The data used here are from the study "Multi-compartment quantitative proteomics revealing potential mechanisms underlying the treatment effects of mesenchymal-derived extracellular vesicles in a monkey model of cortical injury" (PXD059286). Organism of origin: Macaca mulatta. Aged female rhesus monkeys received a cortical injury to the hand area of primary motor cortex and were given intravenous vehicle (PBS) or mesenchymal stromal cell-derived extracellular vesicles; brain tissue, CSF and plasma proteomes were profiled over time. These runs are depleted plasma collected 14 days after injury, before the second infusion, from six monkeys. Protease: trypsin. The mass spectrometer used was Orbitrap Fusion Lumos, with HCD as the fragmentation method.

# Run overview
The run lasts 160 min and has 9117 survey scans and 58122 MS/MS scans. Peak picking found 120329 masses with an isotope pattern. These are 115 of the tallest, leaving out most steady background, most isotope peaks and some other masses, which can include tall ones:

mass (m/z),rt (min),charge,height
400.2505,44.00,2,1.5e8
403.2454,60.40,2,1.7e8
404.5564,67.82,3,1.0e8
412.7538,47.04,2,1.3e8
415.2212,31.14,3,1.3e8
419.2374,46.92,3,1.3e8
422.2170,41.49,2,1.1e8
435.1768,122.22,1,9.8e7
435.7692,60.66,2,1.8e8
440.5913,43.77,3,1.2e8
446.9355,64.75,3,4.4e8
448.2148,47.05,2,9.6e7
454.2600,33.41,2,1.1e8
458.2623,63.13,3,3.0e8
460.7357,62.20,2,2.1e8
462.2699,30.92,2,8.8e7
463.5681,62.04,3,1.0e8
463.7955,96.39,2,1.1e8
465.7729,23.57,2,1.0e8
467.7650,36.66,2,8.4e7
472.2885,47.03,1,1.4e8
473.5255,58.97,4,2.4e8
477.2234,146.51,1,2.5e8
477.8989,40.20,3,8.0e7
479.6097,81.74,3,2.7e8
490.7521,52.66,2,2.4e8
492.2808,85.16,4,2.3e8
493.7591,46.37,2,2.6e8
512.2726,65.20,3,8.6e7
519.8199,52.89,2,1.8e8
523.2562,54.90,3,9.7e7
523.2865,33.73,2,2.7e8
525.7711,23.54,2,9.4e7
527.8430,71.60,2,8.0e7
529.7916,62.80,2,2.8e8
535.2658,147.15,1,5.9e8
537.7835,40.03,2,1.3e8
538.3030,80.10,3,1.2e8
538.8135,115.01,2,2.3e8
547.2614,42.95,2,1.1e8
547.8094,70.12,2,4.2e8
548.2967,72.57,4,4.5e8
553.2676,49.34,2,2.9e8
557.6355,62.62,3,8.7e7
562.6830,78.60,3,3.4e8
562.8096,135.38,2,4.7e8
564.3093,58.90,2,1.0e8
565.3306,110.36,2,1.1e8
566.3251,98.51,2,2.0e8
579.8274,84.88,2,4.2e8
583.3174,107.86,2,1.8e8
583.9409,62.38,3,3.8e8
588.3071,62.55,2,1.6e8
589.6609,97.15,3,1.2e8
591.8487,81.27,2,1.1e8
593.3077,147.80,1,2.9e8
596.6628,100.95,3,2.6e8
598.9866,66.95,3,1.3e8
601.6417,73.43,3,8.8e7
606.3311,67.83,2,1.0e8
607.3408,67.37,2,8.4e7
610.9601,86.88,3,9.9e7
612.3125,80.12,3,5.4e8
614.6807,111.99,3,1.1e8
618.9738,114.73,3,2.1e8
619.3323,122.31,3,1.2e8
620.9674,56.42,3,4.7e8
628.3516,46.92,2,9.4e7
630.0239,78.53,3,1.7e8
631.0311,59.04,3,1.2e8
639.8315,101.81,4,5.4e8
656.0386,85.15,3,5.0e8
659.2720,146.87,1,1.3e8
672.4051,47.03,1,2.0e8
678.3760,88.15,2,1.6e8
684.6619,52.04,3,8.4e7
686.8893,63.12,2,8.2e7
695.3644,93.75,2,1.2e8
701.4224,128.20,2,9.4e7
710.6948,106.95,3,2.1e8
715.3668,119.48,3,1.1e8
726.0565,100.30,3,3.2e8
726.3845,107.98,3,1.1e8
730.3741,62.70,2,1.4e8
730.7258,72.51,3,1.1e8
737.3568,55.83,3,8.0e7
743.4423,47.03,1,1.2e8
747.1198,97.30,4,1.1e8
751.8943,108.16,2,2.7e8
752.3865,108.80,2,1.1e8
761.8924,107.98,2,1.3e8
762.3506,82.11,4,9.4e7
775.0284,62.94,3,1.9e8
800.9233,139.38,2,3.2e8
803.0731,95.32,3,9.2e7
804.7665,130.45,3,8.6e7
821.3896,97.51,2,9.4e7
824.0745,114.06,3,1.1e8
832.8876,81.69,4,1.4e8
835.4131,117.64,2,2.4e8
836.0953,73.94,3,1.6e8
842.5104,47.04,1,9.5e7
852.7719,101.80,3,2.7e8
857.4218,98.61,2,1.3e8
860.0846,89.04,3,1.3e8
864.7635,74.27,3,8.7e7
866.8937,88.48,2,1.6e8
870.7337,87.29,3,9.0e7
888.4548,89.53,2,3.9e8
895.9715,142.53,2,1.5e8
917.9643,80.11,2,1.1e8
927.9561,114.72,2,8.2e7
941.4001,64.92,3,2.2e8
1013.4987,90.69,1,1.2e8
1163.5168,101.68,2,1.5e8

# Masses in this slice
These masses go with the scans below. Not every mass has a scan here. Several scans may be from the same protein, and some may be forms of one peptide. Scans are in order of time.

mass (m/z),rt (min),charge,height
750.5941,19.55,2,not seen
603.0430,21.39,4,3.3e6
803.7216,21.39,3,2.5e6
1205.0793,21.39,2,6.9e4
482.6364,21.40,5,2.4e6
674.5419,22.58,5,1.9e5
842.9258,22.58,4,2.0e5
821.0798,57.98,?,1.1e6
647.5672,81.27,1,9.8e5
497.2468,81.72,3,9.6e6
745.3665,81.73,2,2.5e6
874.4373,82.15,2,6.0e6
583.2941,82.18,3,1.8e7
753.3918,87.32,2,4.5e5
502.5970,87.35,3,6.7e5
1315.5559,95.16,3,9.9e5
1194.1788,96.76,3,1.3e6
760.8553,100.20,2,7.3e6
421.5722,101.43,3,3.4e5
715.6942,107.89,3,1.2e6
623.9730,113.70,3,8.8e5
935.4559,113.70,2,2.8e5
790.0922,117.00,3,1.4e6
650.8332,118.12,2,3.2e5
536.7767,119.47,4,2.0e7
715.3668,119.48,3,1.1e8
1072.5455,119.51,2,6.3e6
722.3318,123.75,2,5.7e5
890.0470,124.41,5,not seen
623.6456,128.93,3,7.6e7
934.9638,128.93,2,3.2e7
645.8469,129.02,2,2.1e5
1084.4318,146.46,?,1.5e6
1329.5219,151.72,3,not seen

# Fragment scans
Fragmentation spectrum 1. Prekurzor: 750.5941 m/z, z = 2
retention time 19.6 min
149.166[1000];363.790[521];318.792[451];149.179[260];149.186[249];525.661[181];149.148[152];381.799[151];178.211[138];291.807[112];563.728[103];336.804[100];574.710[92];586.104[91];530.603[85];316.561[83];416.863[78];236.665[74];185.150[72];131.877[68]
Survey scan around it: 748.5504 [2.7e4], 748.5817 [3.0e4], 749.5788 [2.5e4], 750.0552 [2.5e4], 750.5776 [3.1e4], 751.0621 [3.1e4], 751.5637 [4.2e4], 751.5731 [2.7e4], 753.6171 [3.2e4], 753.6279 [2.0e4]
Peptide call: no confident match

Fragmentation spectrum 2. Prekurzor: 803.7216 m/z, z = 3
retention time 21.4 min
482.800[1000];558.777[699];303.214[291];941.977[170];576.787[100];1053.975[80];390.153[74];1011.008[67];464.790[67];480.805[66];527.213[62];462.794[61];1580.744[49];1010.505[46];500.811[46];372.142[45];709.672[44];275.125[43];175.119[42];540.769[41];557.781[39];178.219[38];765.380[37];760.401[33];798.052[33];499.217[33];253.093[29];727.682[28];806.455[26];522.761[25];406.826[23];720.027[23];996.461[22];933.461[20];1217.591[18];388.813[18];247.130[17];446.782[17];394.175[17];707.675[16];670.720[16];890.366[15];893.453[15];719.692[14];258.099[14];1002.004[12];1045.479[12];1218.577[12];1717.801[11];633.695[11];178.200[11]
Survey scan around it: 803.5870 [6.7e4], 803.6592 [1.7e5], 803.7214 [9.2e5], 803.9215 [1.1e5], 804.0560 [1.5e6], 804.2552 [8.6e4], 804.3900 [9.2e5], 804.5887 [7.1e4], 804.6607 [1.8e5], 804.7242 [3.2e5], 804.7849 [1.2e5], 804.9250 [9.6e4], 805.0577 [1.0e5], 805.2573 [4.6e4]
Peptide call: DHHHPHEPHEHGRPPPPDKR 0.90
Protein: a variant or close relative of Histidine-rich glycoprotein (EGK_11809, G7MJ28)
Identified fragments:
482.800[1000] [none];558.777[699] [none];303.214[291] [y2];941.977[170] [y16^2];576.787[100] [none];1053.975[80] [b18^2];390.153[74] [b3];1011.008[67] [y17^2 M+1];464.790[67] [none];480.805[66] [none];527.213[62] [b4];462.794[61] [none];1580.744[49] [none];1010.505[46] [y17^2];500.811[46] [none];372.142[45] [b3-18];709.672[44] [none];275.125[43] [none];175.119[42] [y1];540.769[41] [none];557.781[39] [none];178.219[38] [none];765.380[37] [y19^3];760.401[33] [y13^2];798.052[33] [precursor-17^3];499.217[33] [a4];253.093[29] [b2];727.682[28] [none];806.455[26] [y7];522.761[25] [none];406.826[23] [none];720.027[23] [y18^3 M+1];996.461[22] [b17^2];933.461[20] [y16-17^2];1217.591[18] [none];388.813[18] [none];247.130[17] [none];446.782[17] [none];394.175[17] [none];707.675[16] [none];670.720[16] [none];890.366[15] [b7];893.453[15] [y15^2];719.692[14] [y18^3];258.099[14] [none];1002.004[12] [none];1045.479[12] [none];1218.577[12] [none];1717.801[11] [none];633.695[11] [none];178.200[11] [none]

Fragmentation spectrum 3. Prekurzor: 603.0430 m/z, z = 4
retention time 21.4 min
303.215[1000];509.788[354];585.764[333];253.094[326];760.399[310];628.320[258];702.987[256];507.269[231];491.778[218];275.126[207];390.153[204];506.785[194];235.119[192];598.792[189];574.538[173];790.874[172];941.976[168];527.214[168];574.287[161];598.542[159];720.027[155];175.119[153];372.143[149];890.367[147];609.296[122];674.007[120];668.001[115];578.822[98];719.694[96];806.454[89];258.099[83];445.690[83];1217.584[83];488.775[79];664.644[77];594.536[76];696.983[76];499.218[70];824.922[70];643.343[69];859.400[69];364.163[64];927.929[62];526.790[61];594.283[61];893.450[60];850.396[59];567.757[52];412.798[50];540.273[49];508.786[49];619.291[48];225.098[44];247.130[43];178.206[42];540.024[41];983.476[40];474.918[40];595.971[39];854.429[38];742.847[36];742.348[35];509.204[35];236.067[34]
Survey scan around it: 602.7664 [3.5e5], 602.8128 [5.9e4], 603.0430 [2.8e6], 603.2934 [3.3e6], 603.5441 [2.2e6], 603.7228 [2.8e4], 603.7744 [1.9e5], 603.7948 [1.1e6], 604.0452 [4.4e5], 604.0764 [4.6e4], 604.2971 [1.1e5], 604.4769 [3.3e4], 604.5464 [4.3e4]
Same neutral mass as scan 2, in a different charge state and at about the same time. Recurring here: that scan's b7, y1, y2, y7, y13^2, y15^2, y16^2 and y18^3.
Peptide call: DHHHPHEPHEHGRPPPPDKR 0.99
Protein: a variant or close relative of Histidine-rich glycoprotein (EGK_11809, G7MJ28)
Identified fragments:
303.215[1000] [y2];509.788[354] [none];585.764[333] [none];253.094[326] [b2];760.399[310] [y13^2];628.320[258] [y16^3];702.987[256] [b18^3];507.269[231] [y13^3];491.778[218] [none];275.126[207] [int HH];390.153[204] [b3];506.785[194] [none];235.119[192] [int HP];598.792[189] [precursor-17^4];574.538[173] [y19^4 M+1];790.874[172] [none];941.976[168] [y16^2];527.214[168] [b4];574.287[161] [y19^4];598.542[159] [precursor-18^4];720.027[155] [y18^3 M+1];175.119[153] [y1];372.143[149] [b3-18];890.367[147] [b7];609.296[122] [none];674.007[120] [y17^3];668.001[115] [none];578.822[98] [y10^2];719.694[96] [y18^3];806.454[89] [y7];258.099[83] [none];445.690[83] [b7^2];1217.584[83] [none];488.775[79] [none];664.644[77] [b17^3];594.536[76] [none];696.983[76] [none];499.218[70] [a4];824.922[70] [y14^2];643.343[69] [y11^2];859.400[69] [none];364.163[64] [int PHE];927.929[62] [none];526.790[61] [none];594.283[61] [none];893.450[60] [y15^2];850.396[59] [none];567.757[52] [none];412.798[50] [none];540.273[49] [y18^4 M+1];508.786[49] [none];619.291[48] [none];225.098[44] [a2];247.130[43] [int HH-28];178.206[42] [none];540.024[41] [y18^4];983.476[40] [none];474.918[40] [y12^3];595.971[39] [y15^3];854.429[38] [none];742.847[36] [none];742.348[35] [none];509.204[35] [b4-18];236.067[34] [none]

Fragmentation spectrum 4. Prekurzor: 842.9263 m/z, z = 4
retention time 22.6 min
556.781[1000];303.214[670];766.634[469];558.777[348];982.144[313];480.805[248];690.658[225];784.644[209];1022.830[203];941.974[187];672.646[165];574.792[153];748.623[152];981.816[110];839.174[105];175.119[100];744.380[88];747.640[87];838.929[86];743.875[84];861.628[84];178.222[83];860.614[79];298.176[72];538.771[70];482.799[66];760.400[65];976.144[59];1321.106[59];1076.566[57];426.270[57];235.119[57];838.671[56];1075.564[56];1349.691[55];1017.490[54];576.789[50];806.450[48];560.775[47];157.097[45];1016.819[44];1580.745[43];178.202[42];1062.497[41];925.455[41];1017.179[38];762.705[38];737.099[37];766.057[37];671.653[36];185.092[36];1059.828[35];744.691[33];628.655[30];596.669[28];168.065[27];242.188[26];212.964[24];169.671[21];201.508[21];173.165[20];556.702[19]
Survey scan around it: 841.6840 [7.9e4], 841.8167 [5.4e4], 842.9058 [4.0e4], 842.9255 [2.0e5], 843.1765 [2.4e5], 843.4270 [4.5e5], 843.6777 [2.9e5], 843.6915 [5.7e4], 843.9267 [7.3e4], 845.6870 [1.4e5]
Relative to scan 2, this peptide measures about 959.53 Da heavier. The peaks in common include scan 2's y1, y2, y7, y13^2 and y16^2. Moved by the same mass: scan 2's b3 to 1349.69 (b12 here).
Peptide call: SPLKPHGSRDHHHPHEPHEHGRPPPPDKR 0.90
Protein: a variant or close relative of Histidine-rich glycoprotein (EGK_11809, G7MJ28)
Identified fragments:
556.781[1000] [none];303.214[670] [y2];766.634[469] [none];558.777[348] [none];982.144[313] [y25^3 M+1];480.805[248] [none];690.658[225] [none];784.644[209] [none];1022.830[203] [b27^3];941.974[187] [y16^2];672.646[165] [none];574.792[153] [none];748.623[152] [none];981.816[110] [y25^3];839.174[105] [precursor-17^4 M+2];175.119[100] [y1];744.380[88] [b13^2 M+1];747.640[87] [none];838.929[86] [precursor-17^4 M+1];743.875[84] [b13^2];861.628[84] [none];178.222[83] [none];860.614[79] [none];298.176[72] [b3];538.771[70] [none];482.799[66] [none];760.400[65] [y13^2];976.144[59] [none];1321.106[59] [none];1076.566[57] [b10 M+1];426.270[57] [b4];235.119[57] [none];838.671[56] [precursor-17^4];1075.564[56] [b10];1349.691[55] [b12];1017.490[54] [none];576.789[50] [none];806.450[48] [y7];560.775[47] [none];157.097[45] [a2];1016.819[44] [none];1580.745[43] [none];178.202[42] [none];1062.497[41] [none];925.455[41] [b16^2];1017.179[38] [none];762.705[38] [none];737.099[37] [none];766.057[37] [none];671.653[36] [none];185.092[36] [b2];1059.828[35] [none];744.691[33] [none];628.655[30] [none];596.669[28] [none];168.065[27] [none];242.188[26] [none];212.964[24] [none];169.671[21] [none];201.508[21] [none];173.165[20] [none];556.702[19] [none]

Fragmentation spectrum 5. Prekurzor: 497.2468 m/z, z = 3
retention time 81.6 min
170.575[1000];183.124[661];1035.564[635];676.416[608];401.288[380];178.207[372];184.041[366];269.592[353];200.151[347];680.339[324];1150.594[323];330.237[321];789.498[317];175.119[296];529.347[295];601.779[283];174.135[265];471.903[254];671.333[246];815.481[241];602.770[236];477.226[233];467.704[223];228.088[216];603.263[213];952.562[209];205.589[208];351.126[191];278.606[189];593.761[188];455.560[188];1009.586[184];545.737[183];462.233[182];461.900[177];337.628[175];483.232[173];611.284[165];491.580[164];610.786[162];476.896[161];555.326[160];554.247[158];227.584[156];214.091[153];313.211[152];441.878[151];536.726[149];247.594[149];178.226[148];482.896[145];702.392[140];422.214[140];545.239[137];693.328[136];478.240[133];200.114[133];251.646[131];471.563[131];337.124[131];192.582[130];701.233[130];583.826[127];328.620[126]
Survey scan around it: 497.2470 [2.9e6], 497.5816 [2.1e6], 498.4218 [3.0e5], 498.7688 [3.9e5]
Peptide call: RRDGYLFQLLR with an iron(III) ion in place of three protons (+52.911 Da); the site is not settled 0.90
Protein: Histidine-rich glycoprotein (EGK_11809, G7MJ28)
Identified fragments:
170.575[1000] [none];183.124[661] [none];1035.564[635] [none];676.416[608] [y5];401.288[380] [y3];178.207[372] [none];184.041[366] [none];269.592[353] [b4^2];200.151[347] [none];680.339[324] [none];1150.594[323] [none];330.237[321] [none];789.498[317] [y6];175.119[296] [y1];529.347[295] [y4];601.779[283] [none];174.135[265] [none];471.903[254] [none];671.333[246] [none];815.481[241] [none];602.770[236] [none];477.226[233] [none];467.704[223] [none];228.088[216] [none];603.263[213] [none];952.562[209] [y7];205.589[208] [none];351.126[191] [b5^2];278.606[189] [none];593.761[188] [none];455.560[188] [none];1009.586[184] [y8];545.737[183] [none];462.233[182] [none];461.900[177] [none];337.628[175] [none];483.232[173] [none];611.284[165] [none];491.580[164] [none];610.786[162] [none];476.896[161] [none];555.326[160] [none];554.247[158] [none];227.584[156] [none];214.091[153] [none];313.211[152] [b2];441.878[151] [none];536.726[149] [none];247.594[149] [none];178.226[148] [none];482.896[145] [none];702.392[140] [none];422.214[140] [none];545.239[137] [none];693.328[136] [none];478.240[133] [none];200.114[133] [none];251.646[131] [none];471.563[131] [none];337.124[131] [none];192.582[130] [none];701.233[130] [b5];583.826[127] [none];328.620[126] [none]

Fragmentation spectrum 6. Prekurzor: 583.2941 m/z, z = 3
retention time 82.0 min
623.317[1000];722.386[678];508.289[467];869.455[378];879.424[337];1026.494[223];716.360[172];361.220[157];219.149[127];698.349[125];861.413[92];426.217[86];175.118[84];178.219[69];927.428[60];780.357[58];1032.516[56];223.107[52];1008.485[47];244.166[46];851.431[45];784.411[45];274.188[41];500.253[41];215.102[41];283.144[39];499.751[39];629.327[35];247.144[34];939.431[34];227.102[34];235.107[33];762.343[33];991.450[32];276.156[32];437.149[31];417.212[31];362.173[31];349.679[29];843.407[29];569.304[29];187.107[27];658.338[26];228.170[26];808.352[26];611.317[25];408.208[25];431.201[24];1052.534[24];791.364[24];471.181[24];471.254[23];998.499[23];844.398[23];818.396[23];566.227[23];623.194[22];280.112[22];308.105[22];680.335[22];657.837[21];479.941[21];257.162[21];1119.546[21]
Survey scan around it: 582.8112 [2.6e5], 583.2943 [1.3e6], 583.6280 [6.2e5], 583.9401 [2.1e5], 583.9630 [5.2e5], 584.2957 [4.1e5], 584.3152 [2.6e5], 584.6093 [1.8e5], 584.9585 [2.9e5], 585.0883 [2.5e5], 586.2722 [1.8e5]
Peptide call: VKGGEGTSYFVDFSVR 0.99
Protein: a variant or close relative of Histidine-rich glycoprotein (EGK_11809, G7MJ28)
Identified fragments:
623.317[1000] [y5];722.386[678] [y6];508.289[467] [y4];869.455[378] [y7];879.424[337] [b9];1026.494[223] [b10];716.360[172] [b8];361.220[157] [y3];219.149[127] [int FV-28];698.349[125] [b8-18];861.413[92] [b9-18];426.217[86] [none];175.118[84] [y1];178.219[69] [none];927.428[60] [none];780.357[58] [none];1032.516[56] [y8];223.107[52] [none];1008.485[47] [b10-18];244.166[46] [none];851.431[45] [a9];784.411[45] [none];274.188[41] [y2];500.253[41] [none];215.102[41] [int VD];283.144[39] [none];499.751[39] [none];629.327[35] [b7];247.144[34] [int FV];939.431[34] [none];227.102[34] [none];235.107[33] [int FS];762.343[33] [none];991.450[32] [none];276.156[32] [none];437.149[31] [none];417.212[31] [none];362.173[31] [int FVD];349.679[29] [b8-18^2];843.407[29] [none];569.304[29] [none];187.107[27] [int SV];658.338[26] [none];228.170[26] [b2];808.352[26] [none];611.317[25] [b7-18];408.208[25] [none];431.201[24] [none];1052.534[24] [none];791.364[24] [none];471.181[24] [none];471.254[23] [b5];998.499[23] [a10];844.398[23] [none];818.396[23] [none];566.227[23] [none];623.194[22] [none];280.112[22] [none];308.105[22] [none];680.335[22] [none];657.837[21] [none];479.941[21] [none];257.162[21] [y2-17];1119.546[21] [y9]

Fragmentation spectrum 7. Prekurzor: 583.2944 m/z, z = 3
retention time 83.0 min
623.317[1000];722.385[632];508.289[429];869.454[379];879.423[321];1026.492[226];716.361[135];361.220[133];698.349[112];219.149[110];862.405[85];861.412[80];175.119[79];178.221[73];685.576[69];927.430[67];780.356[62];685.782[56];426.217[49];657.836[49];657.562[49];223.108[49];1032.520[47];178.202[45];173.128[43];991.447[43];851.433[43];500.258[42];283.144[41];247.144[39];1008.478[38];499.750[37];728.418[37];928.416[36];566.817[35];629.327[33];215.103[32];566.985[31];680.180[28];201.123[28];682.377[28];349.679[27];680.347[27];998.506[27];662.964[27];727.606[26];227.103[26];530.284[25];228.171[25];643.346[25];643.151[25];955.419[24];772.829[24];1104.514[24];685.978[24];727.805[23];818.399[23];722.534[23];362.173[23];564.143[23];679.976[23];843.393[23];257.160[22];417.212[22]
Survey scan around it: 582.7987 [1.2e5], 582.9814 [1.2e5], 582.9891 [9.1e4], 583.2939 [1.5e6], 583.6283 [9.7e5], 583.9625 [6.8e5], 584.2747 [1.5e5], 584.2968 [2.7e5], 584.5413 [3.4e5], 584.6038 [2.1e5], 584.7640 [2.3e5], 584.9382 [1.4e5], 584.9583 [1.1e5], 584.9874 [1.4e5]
Same precursor as scan 6. Recurring here: that scan's b10, y1, y3, y4, y5, y6, y7 and y8.
Peptide call: VKGGEGTSYFVDFSVR 0.99
Protein: a variant or close relative of Histidine-rich glycoprotein (EGK_11809, G7MJ28)
Identified fragments:
623.317[1000] [y5];722.385[632] [y6];508.289[429] [y4];869.454[379] [y7];879.423[321] [b9];1026.492[226] [b10];716.361[135] [b8];361.220[133] [y3];698.349[112] [b8-18];219.149[110] [int FV-28];862.405[85] [b9-17];861.412[80] [b9-18];175.119[79] [y1];178.221[73] [none];685.576[69] [none];927.430[67] [none];780.356[62] [none];685.782[56] [none];426.217[49] [none];657.836[49] [none];657.562[49] [none];223.108[49] [none];1032.520[47] [y8];178.202[45] [none];173.128[43] [none];991.447[43] [none];851.433[43] [a9];500.258[42] [none];283.144[41] [none];247.144[39] [int FV];1008.478[38] [b10-18];499.750[37] [none];728.418[37] [none];928.416[36] [none];566.817[35] [none];629.327[33] [b7];215.103[32] [int VD];566.985[31] [none];680.180[28] [none];201.123[28] [none];682.377[28] [none];349.679[27] [b8-18^2];680.347[27] [none];998.506[27] [none];662.964[27] [none];727.606[26] [none];227.103[26] [none];530.284[25] [none];228.171[25] [b2];643.346[25] [none];643.151[25] [none];955.419[24] [none];772.829[24] [none];1104.514[24] [none];685.978[24] [none];727.805[23] [none];818.399[23] [none];722.534[23] [none];362.173[23] [int FVD];564.143[23] [none];679.976[23] [none];843.393[23] [none];257.160[22] [y2-17];417.212[22] [none]

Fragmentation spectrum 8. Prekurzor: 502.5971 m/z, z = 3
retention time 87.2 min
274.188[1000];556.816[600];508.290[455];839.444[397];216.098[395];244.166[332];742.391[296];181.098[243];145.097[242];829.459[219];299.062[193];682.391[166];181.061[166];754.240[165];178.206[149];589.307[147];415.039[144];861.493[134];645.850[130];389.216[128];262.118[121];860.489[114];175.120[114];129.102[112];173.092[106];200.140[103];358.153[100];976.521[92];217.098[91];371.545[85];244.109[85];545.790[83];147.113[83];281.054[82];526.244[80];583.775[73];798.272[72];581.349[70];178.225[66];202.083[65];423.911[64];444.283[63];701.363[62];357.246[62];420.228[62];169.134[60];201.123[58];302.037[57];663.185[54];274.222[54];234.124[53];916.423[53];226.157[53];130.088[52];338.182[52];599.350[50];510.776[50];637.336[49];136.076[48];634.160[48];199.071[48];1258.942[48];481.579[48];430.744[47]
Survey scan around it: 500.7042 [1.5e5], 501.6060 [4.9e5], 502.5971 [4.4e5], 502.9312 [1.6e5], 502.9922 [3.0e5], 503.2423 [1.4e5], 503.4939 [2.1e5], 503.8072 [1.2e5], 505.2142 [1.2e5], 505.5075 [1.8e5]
Peptide call: SQLSNFFTHSLPK 0.99
Protein: a variant or close relative of Histidine-rich glycoprotein (EGK_11809, G7MJ28)
Identified fragments:
274.188[1000] [none];556.816[600] [none];508.290[455] [none];839.444[397] [none];216.098[395] [b2];244.166[332] [y2];742.391[296] [none];181.098[243] [none];145.097[242] [none];829.459[219] [y7];299.062[193] [none];682.391[166] [y6];181.061[166] [none];754.240[165] [none];178.206[149] [none];589.307[147] [y10^2];415.039[144] [none];861.493[134] [none];645.850[130] [y11^2];389.216[128] [none];262.118[121] [none];860.489[114] [none];175.120[114] [none];129.102[112] [y1-18];173.092[106] [none];200.140[103] [none];358.153[100] [none];976.521[92] [y8];217.098[91] [none];371.545[85] [none];244.109[85] [none];545.790[83] [y9^2];147.113[83] [y1];281.054[82] [none];526.244[80] [none];583.775[73] [none];798.272[72] [none];581.349[70] [none];178.225[66] [none];202.083[65] [none];423.911[64] [none];444.283[63] [y4];701.363[62] [y12-17^2];357.246[62] [y3];420.228[62] [none];169.134[60] [none];201.123[58] [none];302.037[57] [none];663.185[54] [none];274.222[54] [none];234.124[53] [none];916.423[53] [none];226.157[53] [y2-18];130.088[52] [y1-17];338.182[52] [int HSL];599.350[50] [none];510.776[50] [none];637.336[49] [y11-17^2];136.076[48] [none];634.160[48] [none];199.071[48] [b2-17];1258.942[48] [none];481.579[48] [none];430.744[47] [none]

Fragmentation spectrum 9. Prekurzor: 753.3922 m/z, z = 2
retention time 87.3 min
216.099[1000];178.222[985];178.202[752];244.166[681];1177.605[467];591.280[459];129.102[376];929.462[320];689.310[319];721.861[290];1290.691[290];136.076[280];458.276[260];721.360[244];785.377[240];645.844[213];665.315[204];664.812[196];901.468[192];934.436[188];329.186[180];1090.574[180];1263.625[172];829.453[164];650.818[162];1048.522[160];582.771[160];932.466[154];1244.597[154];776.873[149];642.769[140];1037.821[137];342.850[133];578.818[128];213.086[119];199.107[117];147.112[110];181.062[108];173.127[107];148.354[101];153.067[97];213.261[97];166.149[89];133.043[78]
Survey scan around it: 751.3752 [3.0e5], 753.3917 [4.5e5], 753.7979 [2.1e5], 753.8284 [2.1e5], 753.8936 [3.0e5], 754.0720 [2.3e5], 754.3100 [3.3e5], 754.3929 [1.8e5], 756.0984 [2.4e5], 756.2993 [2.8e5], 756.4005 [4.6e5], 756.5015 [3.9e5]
The same neutral mass as scan 8, in a different charge state and at about the same time. Shared peaks include that scan's b2, y1, y2, y7 and y11^2.
Peptide call: SQLSNFFTHSLPK 0.99
Protein: a variant or close relative of Histidine-rich glycoprotein (EGK_11809, G7MJ28)
Identified fragments:
216.099[1000] [b2];178.222[985] [none];178.202[752] [none];244.166[681] [y2];1177.605[467] [y10];591.280[459] [none];129.102[376] [y1-18];929.462[320] [none];689.310[319] [none];721.861[290] [none];1290.691[290] [y11];136.076[280] [none];458.276[260] [none];721.360[244] [none];785.377[240] [none];645.844[213] [y11^2];665.315[204] [none];664.812[196] [none];901.468[192] [none];934.436[188] [none];329.186[180] [b3];1090.574[180] [y9];1263.625[172] [none];829.453[164] [y7];650.818[162] [none];1048.522[160] [none];582.771[160] [none];932.466[154] [none];1244.597[154] [b11-18];776.873[149] [none];642.769[140] [none];1037.821[137] [none];342.850[133] [none];578.818[128] [none];213.086[119] [none];199.107[117] [none];147.112[110] [y1];181.062[108] [none];173.127[107] [none];148.354[101] [none];153.067[97] [none];213.261[97] [none];166.149[89] [none];133.043[78] [none]

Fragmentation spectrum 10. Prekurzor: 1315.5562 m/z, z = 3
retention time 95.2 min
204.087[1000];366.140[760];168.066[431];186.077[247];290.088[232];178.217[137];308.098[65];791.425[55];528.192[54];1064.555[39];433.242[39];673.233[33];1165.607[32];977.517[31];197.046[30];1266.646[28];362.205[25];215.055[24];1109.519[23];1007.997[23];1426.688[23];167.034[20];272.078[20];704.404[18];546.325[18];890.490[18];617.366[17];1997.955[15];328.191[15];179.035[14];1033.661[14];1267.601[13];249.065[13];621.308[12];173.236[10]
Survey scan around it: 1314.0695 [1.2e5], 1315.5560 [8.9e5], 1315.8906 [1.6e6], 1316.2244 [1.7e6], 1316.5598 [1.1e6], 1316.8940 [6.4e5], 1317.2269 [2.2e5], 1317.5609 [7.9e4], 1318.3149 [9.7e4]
Peptide call: VIDFN[Glycan:HexNAc4Hex5NeuGc1]C[Carbamidomethyl]TTSSVSSALANTK 0.90
Protein: a variant or close relative of Histidine-rich glycoprotein (EGK_11809, G7MJ28)
Identified fragments:
204.087[1000] [oxonium HexNAc];366.140[760] [oxonium HexHexNAc];168.066[431] [oxonium HexNAc-2H2O];186.077[247] [oxonium HexNAc-H2O];290.088[232] [oxonium NeuGc-H2O];178.217[137] [none];308.098[65] [oxonium NeuGc];791.425[55] [y8];528.192[54] [oxonium Hex2HexNAc];1064.555[39] [y11];433.242[39] [y4];673.233[33] [none];1165.607[32] [y12];977.517[31] [y10];197.046[30] [none];1266.646[28] [y13];362.205[25] [y3];215.055[24] [none];1109.519[23] [Y1^2];1007.997[23] [Y0^2];1426.688[23] [y14];167.034[20] [none];272.078[20] [none];704.404[18] [y7];546.325[18] [y5];890.490[18] [y9];617.366[17] [y6];1997.955[15] [none];328.191[15] [b3];179.035[14] [none];1033.661[14] [none];1267.601[13] [none];249.065[13] [none];621.308[12] [none];173.236[10] [none]

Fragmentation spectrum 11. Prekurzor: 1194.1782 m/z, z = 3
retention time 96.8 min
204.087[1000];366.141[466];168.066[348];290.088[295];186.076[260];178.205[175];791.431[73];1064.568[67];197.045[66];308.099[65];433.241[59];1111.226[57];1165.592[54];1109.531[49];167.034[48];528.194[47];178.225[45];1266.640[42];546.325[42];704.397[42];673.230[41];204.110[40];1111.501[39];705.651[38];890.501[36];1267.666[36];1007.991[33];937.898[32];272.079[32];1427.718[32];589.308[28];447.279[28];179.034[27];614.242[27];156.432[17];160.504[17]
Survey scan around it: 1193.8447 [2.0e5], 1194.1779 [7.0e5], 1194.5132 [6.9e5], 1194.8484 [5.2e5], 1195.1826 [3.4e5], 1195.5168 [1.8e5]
Peptide call: VIDFN[Glycan:HexNAc3Hex4NeuGc1]C[Carbamidomethyl]TTSSVSSALANTK via the M+1 peak 0.90
Protein: a variant or close relative of Histidine-rich glycoprotein (EGK_11809, G7MJ28)
Identified fragments:
204.087[1000] [oxonium HexNAc];366.141[466] [oxonium HexHexNAc];168.066[348] [oxonium HexNAc-2H2O];290.088[295] [oxonium NeuGc-H2O];186.076[260] [oxonium HexNAc-H2O];178.205[175] [none];791.431[73] [y8];1064.568[67] [y11];197.045[66] [none];308.099[65] [oxonium NeuGc];433.241[59] [y4];1111.226[57] [none];1165.592[54] [y12];1109.531[49] [Y1^2];167.034[48] [none];528.194[47] [oxonium Hex2HexNAc];178.225[45] [none];1266.640[42] [y13];546.325[42] [y5];704.397[42] [y7];673.230[41] [none];204.110[40] [none];1111.501[39] [none];705.651[38] [none];890.501[36] [y9];1267.666[36] [none];1007.991[33] [Y0^2];937.898[32] [none];272.079[32] [none];1427.718[32] [none];589.308[28] [b5];447.279[28] [none];179.034[27] [none];614.242[27] [none];156.432[17] [none];160.504[17] [none]

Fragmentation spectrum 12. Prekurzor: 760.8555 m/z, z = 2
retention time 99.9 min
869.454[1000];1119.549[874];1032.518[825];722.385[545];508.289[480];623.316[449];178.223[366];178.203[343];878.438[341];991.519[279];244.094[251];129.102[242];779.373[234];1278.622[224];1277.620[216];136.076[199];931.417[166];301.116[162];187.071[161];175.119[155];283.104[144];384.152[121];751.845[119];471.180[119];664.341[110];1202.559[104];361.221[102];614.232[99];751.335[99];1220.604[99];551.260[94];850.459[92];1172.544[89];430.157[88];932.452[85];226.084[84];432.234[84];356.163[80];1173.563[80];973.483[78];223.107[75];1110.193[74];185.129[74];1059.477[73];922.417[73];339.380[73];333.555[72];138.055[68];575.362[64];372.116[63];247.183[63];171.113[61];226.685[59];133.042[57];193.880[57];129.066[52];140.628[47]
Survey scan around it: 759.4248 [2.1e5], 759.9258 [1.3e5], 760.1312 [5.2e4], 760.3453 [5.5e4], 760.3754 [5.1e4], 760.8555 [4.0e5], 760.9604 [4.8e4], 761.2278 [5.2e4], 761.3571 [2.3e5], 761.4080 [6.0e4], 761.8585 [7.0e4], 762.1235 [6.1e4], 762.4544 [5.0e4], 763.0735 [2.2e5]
Compared with scan 6, the neutral mass is about 227.16 Da lighter. Recurring here: that scan's y1, y3, y4, y5, y6, y7, y8 and y9. Moved by the same mass: scan 6's b5 to 244.09 (b3 here).
Peptide call: GGEGTSYFVDFSVR 0.99
Protein: a variant or close relative of Histidine-rich glycoprotein (EGK_11809, G7MJ28)
Identified fragments:
869.454[1000] [y7];1119.549[874] [y9];1032.518[825] [y8];722.385[545] [y6];508.289[480] [y4];623.316[449] [y5];178.223[366] [none];178.203[343] [none];878.438[341] [none];991.519[279] [none];244.094[251] [b3];129.102[242] [none];779.373[234] [none];1278.622[224] [y11 M+1];1277.620[216] [y11];136.076[199] [Y immonium];931.417[166] [none];301.116[162] [b4];187.071[161] [int GE];175.119[155] [y1];283.104[144] [b4-18];384.152[121] [b5-18];751.845[119] [precursor-18^2];471.180[119] [b6-18];664.341[110] [none];1202.559[104] [none];361.221[102] [y3];614.232[99] [none];751.335[99] [none];1220.604[99] [y10];551.260[94] [none];850.459[92] [none];1172.544[89] [none];430.157[88] [none];932.452[85] [none];226.084[84] [b3-18];432.234[84] [none];356.163[80] [none];1173.563[80] [none];973.483[78] [none];223.107[75] [none];1110.193[74] [none];185.129[74] [none];1059.477[73] [none];922.417[73] [none];339.380[73] [none];333.555[72] [none];138.055[68] [none];575.362[64] [none];372.116[63] [none];247.183[63] [none];171.113[61] [none];226.685[59] [none];133.042[57] [none];193.880[57] [none];129.066[52] [none];140.628[47] [none]

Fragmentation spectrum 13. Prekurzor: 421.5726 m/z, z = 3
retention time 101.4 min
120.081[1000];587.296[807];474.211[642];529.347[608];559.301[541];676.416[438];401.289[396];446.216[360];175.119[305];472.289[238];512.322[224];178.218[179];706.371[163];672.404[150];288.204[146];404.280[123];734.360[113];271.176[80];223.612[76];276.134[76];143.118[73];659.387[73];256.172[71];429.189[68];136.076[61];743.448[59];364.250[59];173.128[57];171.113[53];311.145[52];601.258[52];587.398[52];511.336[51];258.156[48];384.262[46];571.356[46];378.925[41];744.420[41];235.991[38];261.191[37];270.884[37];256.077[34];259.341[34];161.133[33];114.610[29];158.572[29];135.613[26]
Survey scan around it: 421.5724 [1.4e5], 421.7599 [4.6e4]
Relative to scan 5, this peptide measures about 227.02 Da lighter. The peaks in common include scan 5's y1, y3, y4 and y5. Moved by the same mass: that scan's b5 to 474.21 (b4 here).
Peptide call: RD[Dehydrated]GYLFQLLR 0.85
Protein: Histidine-rich glycoprotein (EGK_11809, G7MJ28)
Identified fragments:
120.081[1000] [F immonium];587.296[807] [b5];474.211[642] [b4];529.347[608] [y4];559.301[541] [a5];676.416[438] [y5];401.289[396] [y3];446.216[360] [a4];175.119[305] [y1];472.289[238] [none];512.322[224] [y4-17];178.218[179] [none];706.371[163] [a6];672.404[150] [none];288.204[146] [y2];404.280[123] [none];734.360[113] [b6];271.176[80] [y2-17];223.612[76] [none];276.134[76] [int FQ];143.118[73] [none];659.387[73] [y5-17];256.172[71] [none];429.189[68] [none];136.076[61] [Y immonium];743.448[59] [none];364.250[59] [none];173.128[57] [none];171.113[53] [none];311.145[52] [b3];601.258[52] [none];587.398[52] [none];511.336[51] [y4-18];258.156[48] [none];384.262[46] [y3-17];571.356[46] [none];378.925[41] [none];744.420[41] [none];235.991[38] [none];261.191[37] [none];270.884[37] [none];256.077[34] [none];259.341[34] [none];161.133[33] [none];114.610[29] [none];158.572[29] [none];135.613[26] [none]

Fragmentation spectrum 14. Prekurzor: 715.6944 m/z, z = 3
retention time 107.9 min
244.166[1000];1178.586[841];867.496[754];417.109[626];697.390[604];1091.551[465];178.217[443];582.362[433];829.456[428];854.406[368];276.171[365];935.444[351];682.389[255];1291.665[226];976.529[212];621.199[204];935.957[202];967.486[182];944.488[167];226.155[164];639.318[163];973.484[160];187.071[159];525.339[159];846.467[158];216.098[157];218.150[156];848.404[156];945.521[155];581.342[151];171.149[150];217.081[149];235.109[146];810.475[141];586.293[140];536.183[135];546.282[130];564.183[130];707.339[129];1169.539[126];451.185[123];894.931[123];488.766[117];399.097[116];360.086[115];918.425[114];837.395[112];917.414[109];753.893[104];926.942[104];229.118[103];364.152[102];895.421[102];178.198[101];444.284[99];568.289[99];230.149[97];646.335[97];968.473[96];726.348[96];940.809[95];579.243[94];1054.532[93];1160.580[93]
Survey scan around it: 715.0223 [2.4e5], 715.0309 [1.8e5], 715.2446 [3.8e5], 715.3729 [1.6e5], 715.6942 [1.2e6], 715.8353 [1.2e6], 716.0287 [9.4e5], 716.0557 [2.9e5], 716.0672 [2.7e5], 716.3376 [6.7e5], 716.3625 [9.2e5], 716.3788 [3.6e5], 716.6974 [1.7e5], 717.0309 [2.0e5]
Compared with scan 8, this peptide measures about 639.29 Da heavier. Recurring here: scan 8's y2, y4, y6, y7 and y8.
Peptide call: FKSEFSQLSN[Deamidated]FFTHSLPK 0.99
Protein: a variant or close relative of Histidine-rich glycoprotein (EGK_11809, G7MJ28)
Identified fragments:
244.166[1000] [y2];1178.586[841] [y10];867.496[754] [none];417.109[626] [none];697.390[604] [none];1091.551[465] [y9];178.217[443] [none];582.362[433] [none];829.456[428] [y7];854.406[368] [b7];276.171[365] [b2];935.444[351] [y16^2];682.389[255] [y6];1291.665[226] [y11];976.529[212] [y8];621.199[204] [none];935.957[202] [none];967.486[182] [b8];944.488[167] [none];226.155[164] [y2-18];639.318[163] [b5];973.484[160] [none];187.071[159] [none];525.339[159] [none];846.467[158] [none];216.098[157] [int SQ];218.150[156] [none];848.404[156] [none];945.521[155] [none];581.342[151] [y5];171.149[150] [none];217.081[149] [int SE];235.109[146] [int FS];810.475[141] [none];586.293[140] [none];536.183[135] [none];546.282[130] [y9^2];564.183[130] [none];707.339[129] [none];1169.539[126] [b10];451.185[123] [int SEFS];894.931[123] [b15^2];488.766[117] [y8^2];399.097[116] [none];360.086[115] [none];918.425[114] [none];837.395[112] [none];917.414[109] [none];753.893[104] [y13^2];926.942[104] [y16-17^2];229.118[103] [none];364.152[102] [int SEF];895.421[102] [none];178.198[101] [none];444.284[99] [y4];568.289[99] [none];230.149[97] [none];646.335[97] [y11^2];968.473[96] [none];726.348[96] [b6];940.809[95] [none];579.243[94] [none];1054.532[93] [b9];1160.580[93] [y10-18]

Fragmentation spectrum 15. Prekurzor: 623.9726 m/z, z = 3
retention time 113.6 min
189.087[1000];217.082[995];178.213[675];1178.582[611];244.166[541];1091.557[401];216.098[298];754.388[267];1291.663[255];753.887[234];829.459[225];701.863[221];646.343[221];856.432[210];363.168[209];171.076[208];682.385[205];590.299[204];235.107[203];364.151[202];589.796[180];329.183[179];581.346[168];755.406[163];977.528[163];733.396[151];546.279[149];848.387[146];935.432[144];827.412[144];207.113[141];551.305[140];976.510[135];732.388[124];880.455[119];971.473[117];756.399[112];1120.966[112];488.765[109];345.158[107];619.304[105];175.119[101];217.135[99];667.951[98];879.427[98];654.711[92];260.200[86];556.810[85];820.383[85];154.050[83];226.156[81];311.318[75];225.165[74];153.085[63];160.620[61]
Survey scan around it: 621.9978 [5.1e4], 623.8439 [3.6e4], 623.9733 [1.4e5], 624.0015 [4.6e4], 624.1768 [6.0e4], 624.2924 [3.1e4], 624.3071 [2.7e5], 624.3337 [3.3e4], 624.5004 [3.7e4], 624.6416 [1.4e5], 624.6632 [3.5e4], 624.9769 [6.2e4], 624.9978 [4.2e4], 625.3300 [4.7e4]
Compared with scan 14, this peptide measures about 275.17 Da lighter. Shared peaks include that scan's y8, y8^2, y9, y9^2, y10, y11, y11^2 and y13^2. Moved by the same mass: that scan's b5 to 364.15 (b3 here).
Peptide call: SEFSQLSN[Deamidated]FFTHSLPK 0.99
Protein: a variant or close relative of Histidine-rich glycoprotein (EGK_11809, G7MJ28)
Identified fragments:
189.087[1000] [a2];217.082[995] [b2];178.213[675] [none];1178.582[611] [y10];244.166[541] [y2];1091.557[401] [y9];216.098[298] [int SQ];754.388[267] [y13^2 M+1];1291.663[255] [y11];753.887[234] [y13^2];829.459[225] [y7];701.863[221] [y12-17^2];646.343[221] [y11^2];856.432[210] [none];363.168[209] [int FSQ];171.076[208] [none];682.385[205] [y6];590.299[204] [y10^2 M+1];235.107[203] [int FS];364.151[202] [b3];589.796[180] [y10^2];329.183[179] [int SQL];581.346[168] [y5];755.406[163] [none];977.528[163] [none];733.396[151] [none];546.279[149] [y9^2];848.387[146] [none];935.432[144] [none];827.412[144] [y14^2];207.113[141] [int FS-28];551.305[140] [none];976.510[135] [y8];732.388[124] [none];880.455[119] [none];971.473[117] [none];756.399[112] [none];1120.966[112] [none];488.765[109] [y8^2];345.158[107] [int FSQ-18];619.304[105] [none];175.119[101] [none];217.135[99] [none];667.951[98] [none];879.427[98] [none];654.711[92] [none];260.200[86] [none];556.810[85] [none];820.383[85] [none];154.050[83] [none];226.156[81] [y2-18];311.318[75] [none];225.165[74] [none];153.085[63] [none];160.620[61] [none]

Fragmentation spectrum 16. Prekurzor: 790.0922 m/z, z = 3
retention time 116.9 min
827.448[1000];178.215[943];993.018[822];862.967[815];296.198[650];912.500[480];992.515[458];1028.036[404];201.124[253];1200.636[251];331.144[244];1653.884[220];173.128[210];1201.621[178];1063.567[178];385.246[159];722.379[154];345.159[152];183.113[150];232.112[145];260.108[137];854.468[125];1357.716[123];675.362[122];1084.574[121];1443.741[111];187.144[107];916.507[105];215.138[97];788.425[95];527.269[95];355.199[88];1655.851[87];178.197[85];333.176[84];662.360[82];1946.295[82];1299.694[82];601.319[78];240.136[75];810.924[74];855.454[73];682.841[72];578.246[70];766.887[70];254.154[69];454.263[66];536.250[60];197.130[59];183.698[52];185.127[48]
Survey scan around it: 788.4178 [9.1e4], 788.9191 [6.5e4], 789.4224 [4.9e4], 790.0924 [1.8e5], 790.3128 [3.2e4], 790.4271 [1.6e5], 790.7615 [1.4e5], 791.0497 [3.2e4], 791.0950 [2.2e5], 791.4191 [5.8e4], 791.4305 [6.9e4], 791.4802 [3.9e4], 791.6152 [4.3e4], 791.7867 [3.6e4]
Peptide call: VTLAC[Carbamidomethyl]VAPLSGVHFQLWRGEK 0.75
Identified fragments:
827.448[1000] [y14^2];178.215[943] [none];993.018[822] [y17^2 M+1];862.967[815] [y15^2];296.198[650] [b3-18];912.500[480] [y16^2];992.515[458] [y17^2];1028.036[404] [y18^2];201.124[253] [b2];1200.636[251] [y9];331.144[244] [int AC[Carbamidomethyl]V];1653.884[220] [y14];173.128[210] [a2];1201.621[178] [none];1063.567[178] [y8];385.246[159] [b4];722.379[154] [y12^2];345.159[152] [int LAC[Carbamidomethyl]];183.113[150] [b2-18];232.112[145] [int C[Carbamidomethyl]V-28];260.108[137] [int C[Carbamidomethyl]V];854.468[125] [none];1357.716[123] [none];675.362[122] [y5];1084.574[121] [y19^2];1443.741[111] [y12];187.144[107] [int TL-28];916.507[105] [y7];215.138[97] [int TL];788.425[95] [none];527.269[95] [b5-18];355.199[88] [int PLSG];1655.851[87] [none];178.197[85] [none];333.176[84] [y3];662.360[82] [none];1946.295[82] [none];1299.694[82] [y10];601.319[78] [none];240.136[75] [none];810.924[74] [none];855.454[73] [none];682.841[72] [none];578.246[70] [none];766.887[70] [none];254.154[69] [none];454.263[66] [int PLSGV];536.250[60] [none];197.130[59] [int TL-18];183.698[52] [none];185.127[48] [int LA]

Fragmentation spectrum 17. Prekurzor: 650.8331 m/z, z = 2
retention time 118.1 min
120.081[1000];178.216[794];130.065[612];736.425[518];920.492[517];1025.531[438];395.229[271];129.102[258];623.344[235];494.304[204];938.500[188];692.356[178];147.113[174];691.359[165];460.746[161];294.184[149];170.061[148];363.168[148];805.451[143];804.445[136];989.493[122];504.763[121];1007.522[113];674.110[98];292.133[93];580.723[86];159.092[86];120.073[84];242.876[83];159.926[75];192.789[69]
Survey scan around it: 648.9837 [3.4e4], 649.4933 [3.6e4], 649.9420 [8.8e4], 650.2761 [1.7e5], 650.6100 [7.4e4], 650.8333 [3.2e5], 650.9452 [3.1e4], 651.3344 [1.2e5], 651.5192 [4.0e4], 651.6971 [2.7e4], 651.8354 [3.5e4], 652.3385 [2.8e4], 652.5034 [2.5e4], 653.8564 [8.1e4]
Peptide call: no confident match

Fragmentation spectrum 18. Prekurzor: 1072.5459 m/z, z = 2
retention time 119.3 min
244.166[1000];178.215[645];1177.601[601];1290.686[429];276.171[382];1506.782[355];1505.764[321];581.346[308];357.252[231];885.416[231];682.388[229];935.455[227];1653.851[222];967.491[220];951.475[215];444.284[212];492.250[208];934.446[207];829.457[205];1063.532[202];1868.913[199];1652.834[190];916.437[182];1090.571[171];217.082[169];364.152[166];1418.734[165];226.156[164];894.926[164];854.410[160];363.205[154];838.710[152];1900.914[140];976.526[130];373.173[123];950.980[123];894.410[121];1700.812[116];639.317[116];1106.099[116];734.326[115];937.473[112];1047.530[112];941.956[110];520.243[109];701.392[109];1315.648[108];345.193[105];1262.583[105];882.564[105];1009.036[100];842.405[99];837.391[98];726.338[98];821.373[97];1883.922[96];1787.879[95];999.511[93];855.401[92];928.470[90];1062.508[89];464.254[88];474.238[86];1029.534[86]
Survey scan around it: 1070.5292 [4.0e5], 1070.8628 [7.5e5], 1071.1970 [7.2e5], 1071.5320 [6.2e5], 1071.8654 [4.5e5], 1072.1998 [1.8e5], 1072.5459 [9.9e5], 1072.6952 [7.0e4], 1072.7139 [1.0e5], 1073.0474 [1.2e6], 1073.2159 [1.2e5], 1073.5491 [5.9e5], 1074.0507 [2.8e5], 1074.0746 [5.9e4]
Relative to scan 14, the neutral mass is about 0.98 Da lighter. The peaks in common include scan 14's b7, b8, y2, y4, y5, y6, y7 and y8. Shifted by that mass: scan 14's y9 to 1090.57, y10 to 1177.60, y11 to 1290.69.
Peptide call: FKSEFSQLSNFFTHSLPK 0.99
Protein: a variant or close relative of Histidine-rich glycoprotein (EGK_11809, G7MJ28)
Identified fragments:
244.166[1000] [y2];178.215[645] [none];1177.601[601] [y10];1290.686[429] [y11];276.171[382] [b2];1506.782[355] [none];1505.764[321] [y13];581.346[308] [y5];357.252[231] [y3];885.416[231] [b15-18^2];682.388[229] [y6];935.455[227] [none];1653.851[222] [y14 M+1];967.491[220] [b8];951.475[215] [b16^2 M+1];444.284[212] [y4];492.250[208] [b4];934.446[207] [none];829.457[205] [y7];1063.532[202] [precursor-18^2];1868.913[199] [y16];1652.834[190] [y14];916.437[182] [none];1090.571[171] [y9];217.082[169] [int SE];364.152[166] [int SEF];1418.734[165] [y12];226.156[164] [y2-18];894.926[164] [none];854.410[160] [b7];363.205[154] [b3];838.710[152] [none];1900.914[140] [b16];976.526[130] [y8];373.173[123] [none];950.980[123] [b16^2];894.410[121] [b15^2];1700.812[116] [b14];639.317[116] [b5];1106.099[116] [none];734.326[115] [none];937.473[112] [none];1047.530[112] [none];941.956[110] [b16-18^2];520.243[109] [none];701.392[109] [none];1315.648[108] [b11];345.193[105] [b3-18];1262.583[105] [none];882.564[105] [none];1009.036[100] [none];842.405[99] [b14-17^2];837.391[98] [b7-17];726.338[98] [b6];821.373[97] [none];1883.922[96] [b16-17];1787.879[95] [none];999.511[93] [b17^2];855.401[92] [none];928.470[90] [none];1062.508[89] [none];464.254[88] [a4];474.238[86] [b4-18];1029.534[86] [none]

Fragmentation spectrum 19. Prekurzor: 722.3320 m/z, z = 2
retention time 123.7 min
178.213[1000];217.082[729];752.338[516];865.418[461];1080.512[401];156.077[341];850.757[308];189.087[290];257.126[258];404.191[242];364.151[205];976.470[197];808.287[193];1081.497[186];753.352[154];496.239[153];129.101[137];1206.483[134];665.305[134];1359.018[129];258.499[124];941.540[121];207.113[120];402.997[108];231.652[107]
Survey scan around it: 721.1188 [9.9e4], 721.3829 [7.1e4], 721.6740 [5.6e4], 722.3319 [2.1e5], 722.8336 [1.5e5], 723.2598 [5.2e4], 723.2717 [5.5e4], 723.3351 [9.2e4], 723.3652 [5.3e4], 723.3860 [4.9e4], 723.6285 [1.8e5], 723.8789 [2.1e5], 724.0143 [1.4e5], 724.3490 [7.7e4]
Against scan 15, this peptide measures about 426.25 Da lighter. Shared peaks include that scan's b2 and b3. Shifted by that mass: scan 15's y9 to 665.31 (y5 here), y10 to 752.34 (y6 here), y11 to 865.42 (y7 here).
Peptide call: SEFSQLSNFFTH 0.99
Protein: a variant or close relative of Histidine-rich glycoprotein (EGK_11809, G7MJ28)
Identified fragments:
178.213[1000] [none];217.082[729] [b2];752.338[516] [y6];865.418[461] [y7];1080.512[401] [y9];156.077[341] [y1];850.757[308] [none];189.087[290] [a2];257.126[258] [y2];404.191[242] [y3];364.151[205] [b3];976.470[197] [none];808.287[193] [none];1081.497[186] [none];753.352[154] [none];496.239[153] [none];129.101[137] [none];1206.483[134] [none];665.305[134] [y5];1359.018[129] [none];258.499[124] [none];941.540[121] [none];207.113[120] [none];402.997[108] [none];231.652[107] [none]

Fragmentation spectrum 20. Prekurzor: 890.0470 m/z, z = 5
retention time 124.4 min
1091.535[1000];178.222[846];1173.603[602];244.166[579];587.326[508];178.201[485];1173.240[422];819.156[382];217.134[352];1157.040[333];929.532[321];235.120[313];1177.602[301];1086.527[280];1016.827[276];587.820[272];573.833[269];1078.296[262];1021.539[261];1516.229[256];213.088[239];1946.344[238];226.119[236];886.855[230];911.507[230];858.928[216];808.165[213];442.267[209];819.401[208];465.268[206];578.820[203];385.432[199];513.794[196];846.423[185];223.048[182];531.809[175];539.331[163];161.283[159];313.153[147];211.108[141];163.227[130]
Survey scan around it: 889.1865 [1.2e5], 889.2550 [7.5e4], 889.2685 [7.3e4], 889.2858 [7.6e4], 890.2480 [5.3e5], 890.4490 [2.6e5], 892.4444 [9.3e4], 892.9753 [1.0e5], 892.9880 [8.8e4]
Peptide call: HPLKPDIQPFPQSASESC[Carbamidomethyl]PGKFKSEFSQLSNFFTHSLPK via the M+1 peak 0.60
Protein: a variant or close relative of Histidine-rich glycoprotein (EGK_11809, G7MJ28), if the peptide is right
Identified fragments:
1091.535[1000] [y29^3];178.222[846] [none];1173.603[602] [none];244.166[579] [y2];587.326[508] [b10^2];178.201[485] [none];1173.240[422] [none];819.156[382] [none];217.134[352] [none];1157.040[333] [none];929.532[321] [b8];235.120[313] [b2];1177.602[301] [y10];1086.527[280] [none];1016.827[276] [none];587.820[272] [none];573.833[269] [none];1078.296[262] [none];1021.539[261] [none];1516.229[256] [none];213.088[239] [none];1946.344[238] [none];226.119[236] [none];886.855[230] [none];911.507[230] [b8-18];858.928[216] [none];808.165[213] [none];442.267[209] [none];819.401[208] [none];465.268[206] [b8^2];578.820[203] [b10-17^2];385.432[199] [none];513.794[196] [b9^2];846.423[185] [none];223.048[182] [none];531.809[175] [none];539.331[163] [none];161.283[159] [none];313.153[147] [int PQS];211.108[141] [none];163.227[130] [none]

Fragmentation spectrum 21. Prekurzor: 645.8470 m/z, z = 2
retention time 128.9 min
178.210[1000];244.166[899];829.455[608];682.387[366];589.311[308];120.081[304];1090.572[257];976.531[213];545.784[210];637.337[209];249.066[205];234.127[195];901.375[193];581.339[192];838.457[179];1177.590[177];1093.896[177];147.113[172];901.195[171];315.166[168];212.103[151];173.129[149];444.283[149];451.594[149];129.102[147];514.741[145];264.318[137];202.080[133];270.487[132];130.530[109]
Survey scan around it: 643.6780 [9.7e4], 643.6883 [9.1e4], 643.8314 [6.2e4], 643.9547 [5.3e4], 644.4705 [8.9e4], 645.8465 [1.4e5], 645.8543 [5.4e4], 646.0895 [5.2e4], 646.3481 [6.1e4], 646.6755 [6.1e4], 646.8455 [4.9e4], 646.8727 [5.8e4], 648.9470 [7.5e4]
Relative to scan 8, this peptide measures about 215.09 Da lighter. Shared peaks include scan 8's y1, y2, y4, y6, y7, y8, y9^2 and y10^2.
Peptide call: LSNFFTHSLPK 0.99
Protein: a variant or close relative of Histidine-rich glycoprotein (EGK_11809, G7MJ28)
Identified fragments:
178.210[1000] [none];244.166[899] [y2];829.455[608] [y7];682.387[366] [y6];589.311[308] [y10^2];120.081[304] [F immonium];1090.572[257] [y9];976.531[213] [y8];545.784[210] [y9^2];637.337[209] [precursor-17^2];249.066[205] [none];234.127[195] [none];901.375[193] [none];581.339[192] [y5];838.457[179] [none];1177.590[177] [y10];1093.896[177] [none];147.113[172] [y1];901.195[171] [none];315.166[168] [b3];212.103[151] [none];173.129[149] [a2];444.283[149] [y4];451.594[149] [none];129.102[147] [y1-18];514.741[145] [none];264.318[137] [none];202.080[133] [int SN];270.487[132] [none];130.530[109] [none]

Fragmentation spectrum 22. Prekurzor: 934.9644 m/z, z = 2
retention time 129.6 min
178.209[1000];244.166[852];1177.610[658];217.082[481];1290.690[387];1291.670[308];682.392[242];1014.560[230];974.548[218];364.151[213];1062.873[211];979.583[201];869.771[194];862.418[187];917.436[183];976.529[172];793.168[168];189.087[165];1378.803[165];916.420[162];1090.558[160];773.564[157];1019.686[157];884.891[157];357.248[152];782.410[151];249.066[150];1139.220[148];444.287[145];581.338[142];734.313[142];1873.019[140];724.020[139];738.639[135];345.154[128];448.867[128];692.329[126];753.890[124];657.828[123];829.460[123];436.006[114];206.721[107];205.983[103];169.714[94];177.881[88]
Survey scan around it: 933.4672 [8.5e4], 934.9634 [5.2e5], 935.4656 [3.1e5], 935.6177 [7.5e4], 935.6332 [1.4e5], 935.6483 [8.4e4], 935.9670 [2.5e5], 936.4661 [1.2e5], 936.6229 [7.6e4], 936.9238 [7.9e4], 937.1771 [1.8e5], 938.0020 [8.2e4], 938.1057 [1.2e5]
Against scan 15, this peptide measures about 0.98 Da lighter. The peaks in common include scan 15's b2, b3, y2, y5, y6, y7 and y8. Moved by the same mass: that scan's y9 to 1090.56, y10 to 1177.61, y11 to 1290.69.
Peptide call: SEFSQLSNFFTHSLPK 0.99
Protein: a variant or close relative of Histidine-rich glycoprotein (EGK_11809, G7MJ28)
Identified fragments:
178.209[1000] [none];244.166[852] [y2];1177.610[658] [y10];217.082[481] [b2];1290.690[387] [y11];1291.670[308] [none];682.392[242] [y6];1014.560[230] [none];974.548[218] [none];364.151[213] [b3];1062.873[211] [none];979.583[201] [none];869.771[194] [none];862.418[187] [none];917.436[183] [none];976.529[172] [y8];793.168[168] [none];189.087[165] [a2];1378.803[165] [none];916.420[162] [none];1090.558[160] [y9];773.564[157] [none];1019.686[157] [none];884.891[157] [none];357.248[152] [y3];782.410[151] [none];249.066[150] [none];1139.220[148] [none];444.287[145] [y4];581.338[142] [y5];734.313[142] [none];1873.019[140] [none];724.020[139] [none];738.639[135] [none];345.154[128] [none];448.867[128] [none];692.329[126] [b6];753.890[124] [none];657.828[123] [none];829.460[123] [y7];436.006[114] [none];206.721[107] [none];205.983[103] [none];169.714[94] [none];177.881[88] [none]

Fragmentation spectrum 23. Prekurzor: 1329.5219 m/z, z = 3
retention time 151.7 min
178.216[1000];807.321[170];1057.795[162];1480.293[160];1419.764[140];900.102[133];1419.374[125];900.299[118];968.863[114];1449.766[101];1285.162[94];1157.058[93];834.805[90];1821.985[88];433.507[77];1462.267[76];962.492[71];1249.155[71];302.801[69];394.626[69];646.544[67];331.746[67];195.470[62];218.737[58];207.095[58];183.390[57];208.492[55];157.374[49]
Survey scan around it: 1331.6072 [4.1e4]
Peptide call: unidentified

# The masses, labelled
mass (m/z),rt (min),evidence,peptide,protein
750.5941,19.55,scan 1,unlabelled,-
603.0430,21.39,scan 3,DHHHPHEPHEHGRPPPPDKR,a variant or close relative of Histidine-rich glycoprotein (G7MJ28)
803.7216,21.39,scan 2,DHHHPHEPHEHGRPPPPDKR,a variant or close relative of Histidine-rich glycoprotein (G7MJ28)
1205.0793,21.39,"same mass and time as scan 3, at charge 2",DHHHPHEPHEHGRPPPPDKR,a variant or close relative of Histidine-rich glycoprotein (G7MJ28)
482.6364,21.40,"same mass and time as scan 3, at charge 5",DHHHPHEPHEHGRPPPPDKR,a variant or close relative of Histidine-rich glycoprotein (G7MJ28)
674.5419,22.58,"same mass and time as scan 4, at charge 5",SPLKPHGSRDHHHPHEPHEHGRPPPPDKR,a variant or close relative of Histidine-rich glycoprotein (G7MJ28)
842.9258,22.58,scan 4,SPLKPHGSRDHHHPHEPHEHGRPPPPDKR,a variant or close relative of Histidine-rich glycoprotein (G7MJ28)
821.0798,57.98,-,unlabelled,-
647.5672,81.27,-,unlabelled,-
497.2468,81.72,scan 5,RRDGYLFQLLR + an iron(III) ion in place of three protons (+52.911 Da) (site open),Histidine-rich glycoprotein (G7MJ28)
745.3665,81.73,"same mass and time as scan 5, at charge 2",RRDGYLFQLLR + an iron(III) ion in place of three protons (+52.911 Da) (site open),Histidine-rich glycoprotein (G7MJ28)
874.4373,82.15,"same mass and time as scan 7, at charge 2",VKGGEGTSYFVDFSVR,a variant or close relative of Histidine-rich glycoprotein (G7MJ28)
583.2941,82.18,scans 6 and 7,VKGGEGTSYFVDFSVR,a variant or close relative of Histidine-rich glycoprotein (G7MJ28)
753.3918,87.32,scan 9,SQLSNFFTHSLPK,a variant or close relative of Histidine-rich glycoprotein (G7MJ28)
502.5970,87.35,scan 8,SQLSNFFTHSLPK,a variant or close relative of Histidine-rich glycoprotein (G7MJ28)
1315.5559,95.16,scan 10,VIDFN[Glycan:HexNAc4Hex5NeuGc1]C[Carbamidomethyl]TTSSVSSALANTK,a variant or close relative of Histidine-rich glycoprotein (G7MJ28)
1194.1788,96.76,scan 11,VIDFN[Glycan:HexNAc3Hex4NeuGc1]C[Carbamidomethyl]TTSSVSSALANTK via the M+1 peak,a variant or close relative of Histidine-rich glycoprotein (G7MJ28)
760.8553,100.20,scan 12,GGEGTSYFVDFSVR,a variant or close relative of Histidine-rich glycoprotein (G7MJ28)
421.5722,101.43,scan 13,RD[Dehydrated]GYLFQLLR,Histidine-rich glycoprotein (G7MJ28)
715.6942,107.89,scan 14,FKSEFSQLSN[Deamidated]FFTHSLPK,a variant or close relative of Histidine-rich glycoprotein (G7MJ28)
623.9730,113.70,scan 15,SEFSQLSN[Deamidated]FFTHSLPK,a variant or close relative of Histidine-rich glycoprotein (G7MJ28)
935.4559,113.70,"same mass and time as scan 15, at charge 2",SEFSQLSN[Deamidated]FFTHSLPK,a variant or close relative of Histidine-rich glycoprotein (G7MJ28)
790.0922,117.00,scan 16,VTLAC[Carbamidomethyl]VAPLSGVHFQLWRGEK (uncertain),-
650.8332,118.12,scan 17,unlabelled,-
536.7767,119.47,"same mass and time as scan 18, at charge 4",FKSEFSQLSNFFTHSLPK,a variant or close relative of Histidine-rich glycoprotein (G7MJ28)
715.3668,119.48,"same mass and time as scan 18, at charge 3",FKSEFSQLSNFFTHSLPK,a variant or close relative of Histidine-rich glycoprotein (G7MJ28)
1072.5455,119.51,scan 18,FKSEFSQLSNFFTHSLPK,a variant or close relative of Histidine-rich glycoprotein (G7MJ28)
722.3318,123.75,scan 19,SEFSQLSNFFTH,a variant or close relative of Histidine-rich glycoprotein (G7MJ28)
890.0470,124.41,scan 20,HPLKPDIQPFPQSASESC[Carbamidomethyl]PGKFKSEFSQLSNFFTHSLPK via the M+1 peak (uncertain),"a variant or close relative of Histidine-rich glycoprotein (G7MJ28), if the peptide is right"
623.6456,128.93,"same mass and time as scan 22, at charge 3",SEFSQLSNFFTHSLPK,a variant or close relative of Histidine-rich glycoprotein (G7MJ28)
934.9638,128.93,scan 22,SEFSQLSNFFTHSLPK,a variant or close relative of Histidine-rich glycoprotein (G7MJ28)
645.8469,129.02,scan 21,LSNFFTHSLPK,a variant or close relative of Histidine-rich glycoprotein (G7MJ28)
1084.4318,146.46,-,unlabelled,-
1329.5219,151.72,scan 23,unlabelled,-

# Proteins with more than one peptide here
- Scans 2, 3, 4, 5, 6, 7, 8, 9, 10, 11, 12, 13, 14, 15, 18, 19, 21 and 22: 12 peptides of Histidine-rich glycoprotein (EGK_11809, G7MJ28) or of its close relatives. Scan 20 may belong here too.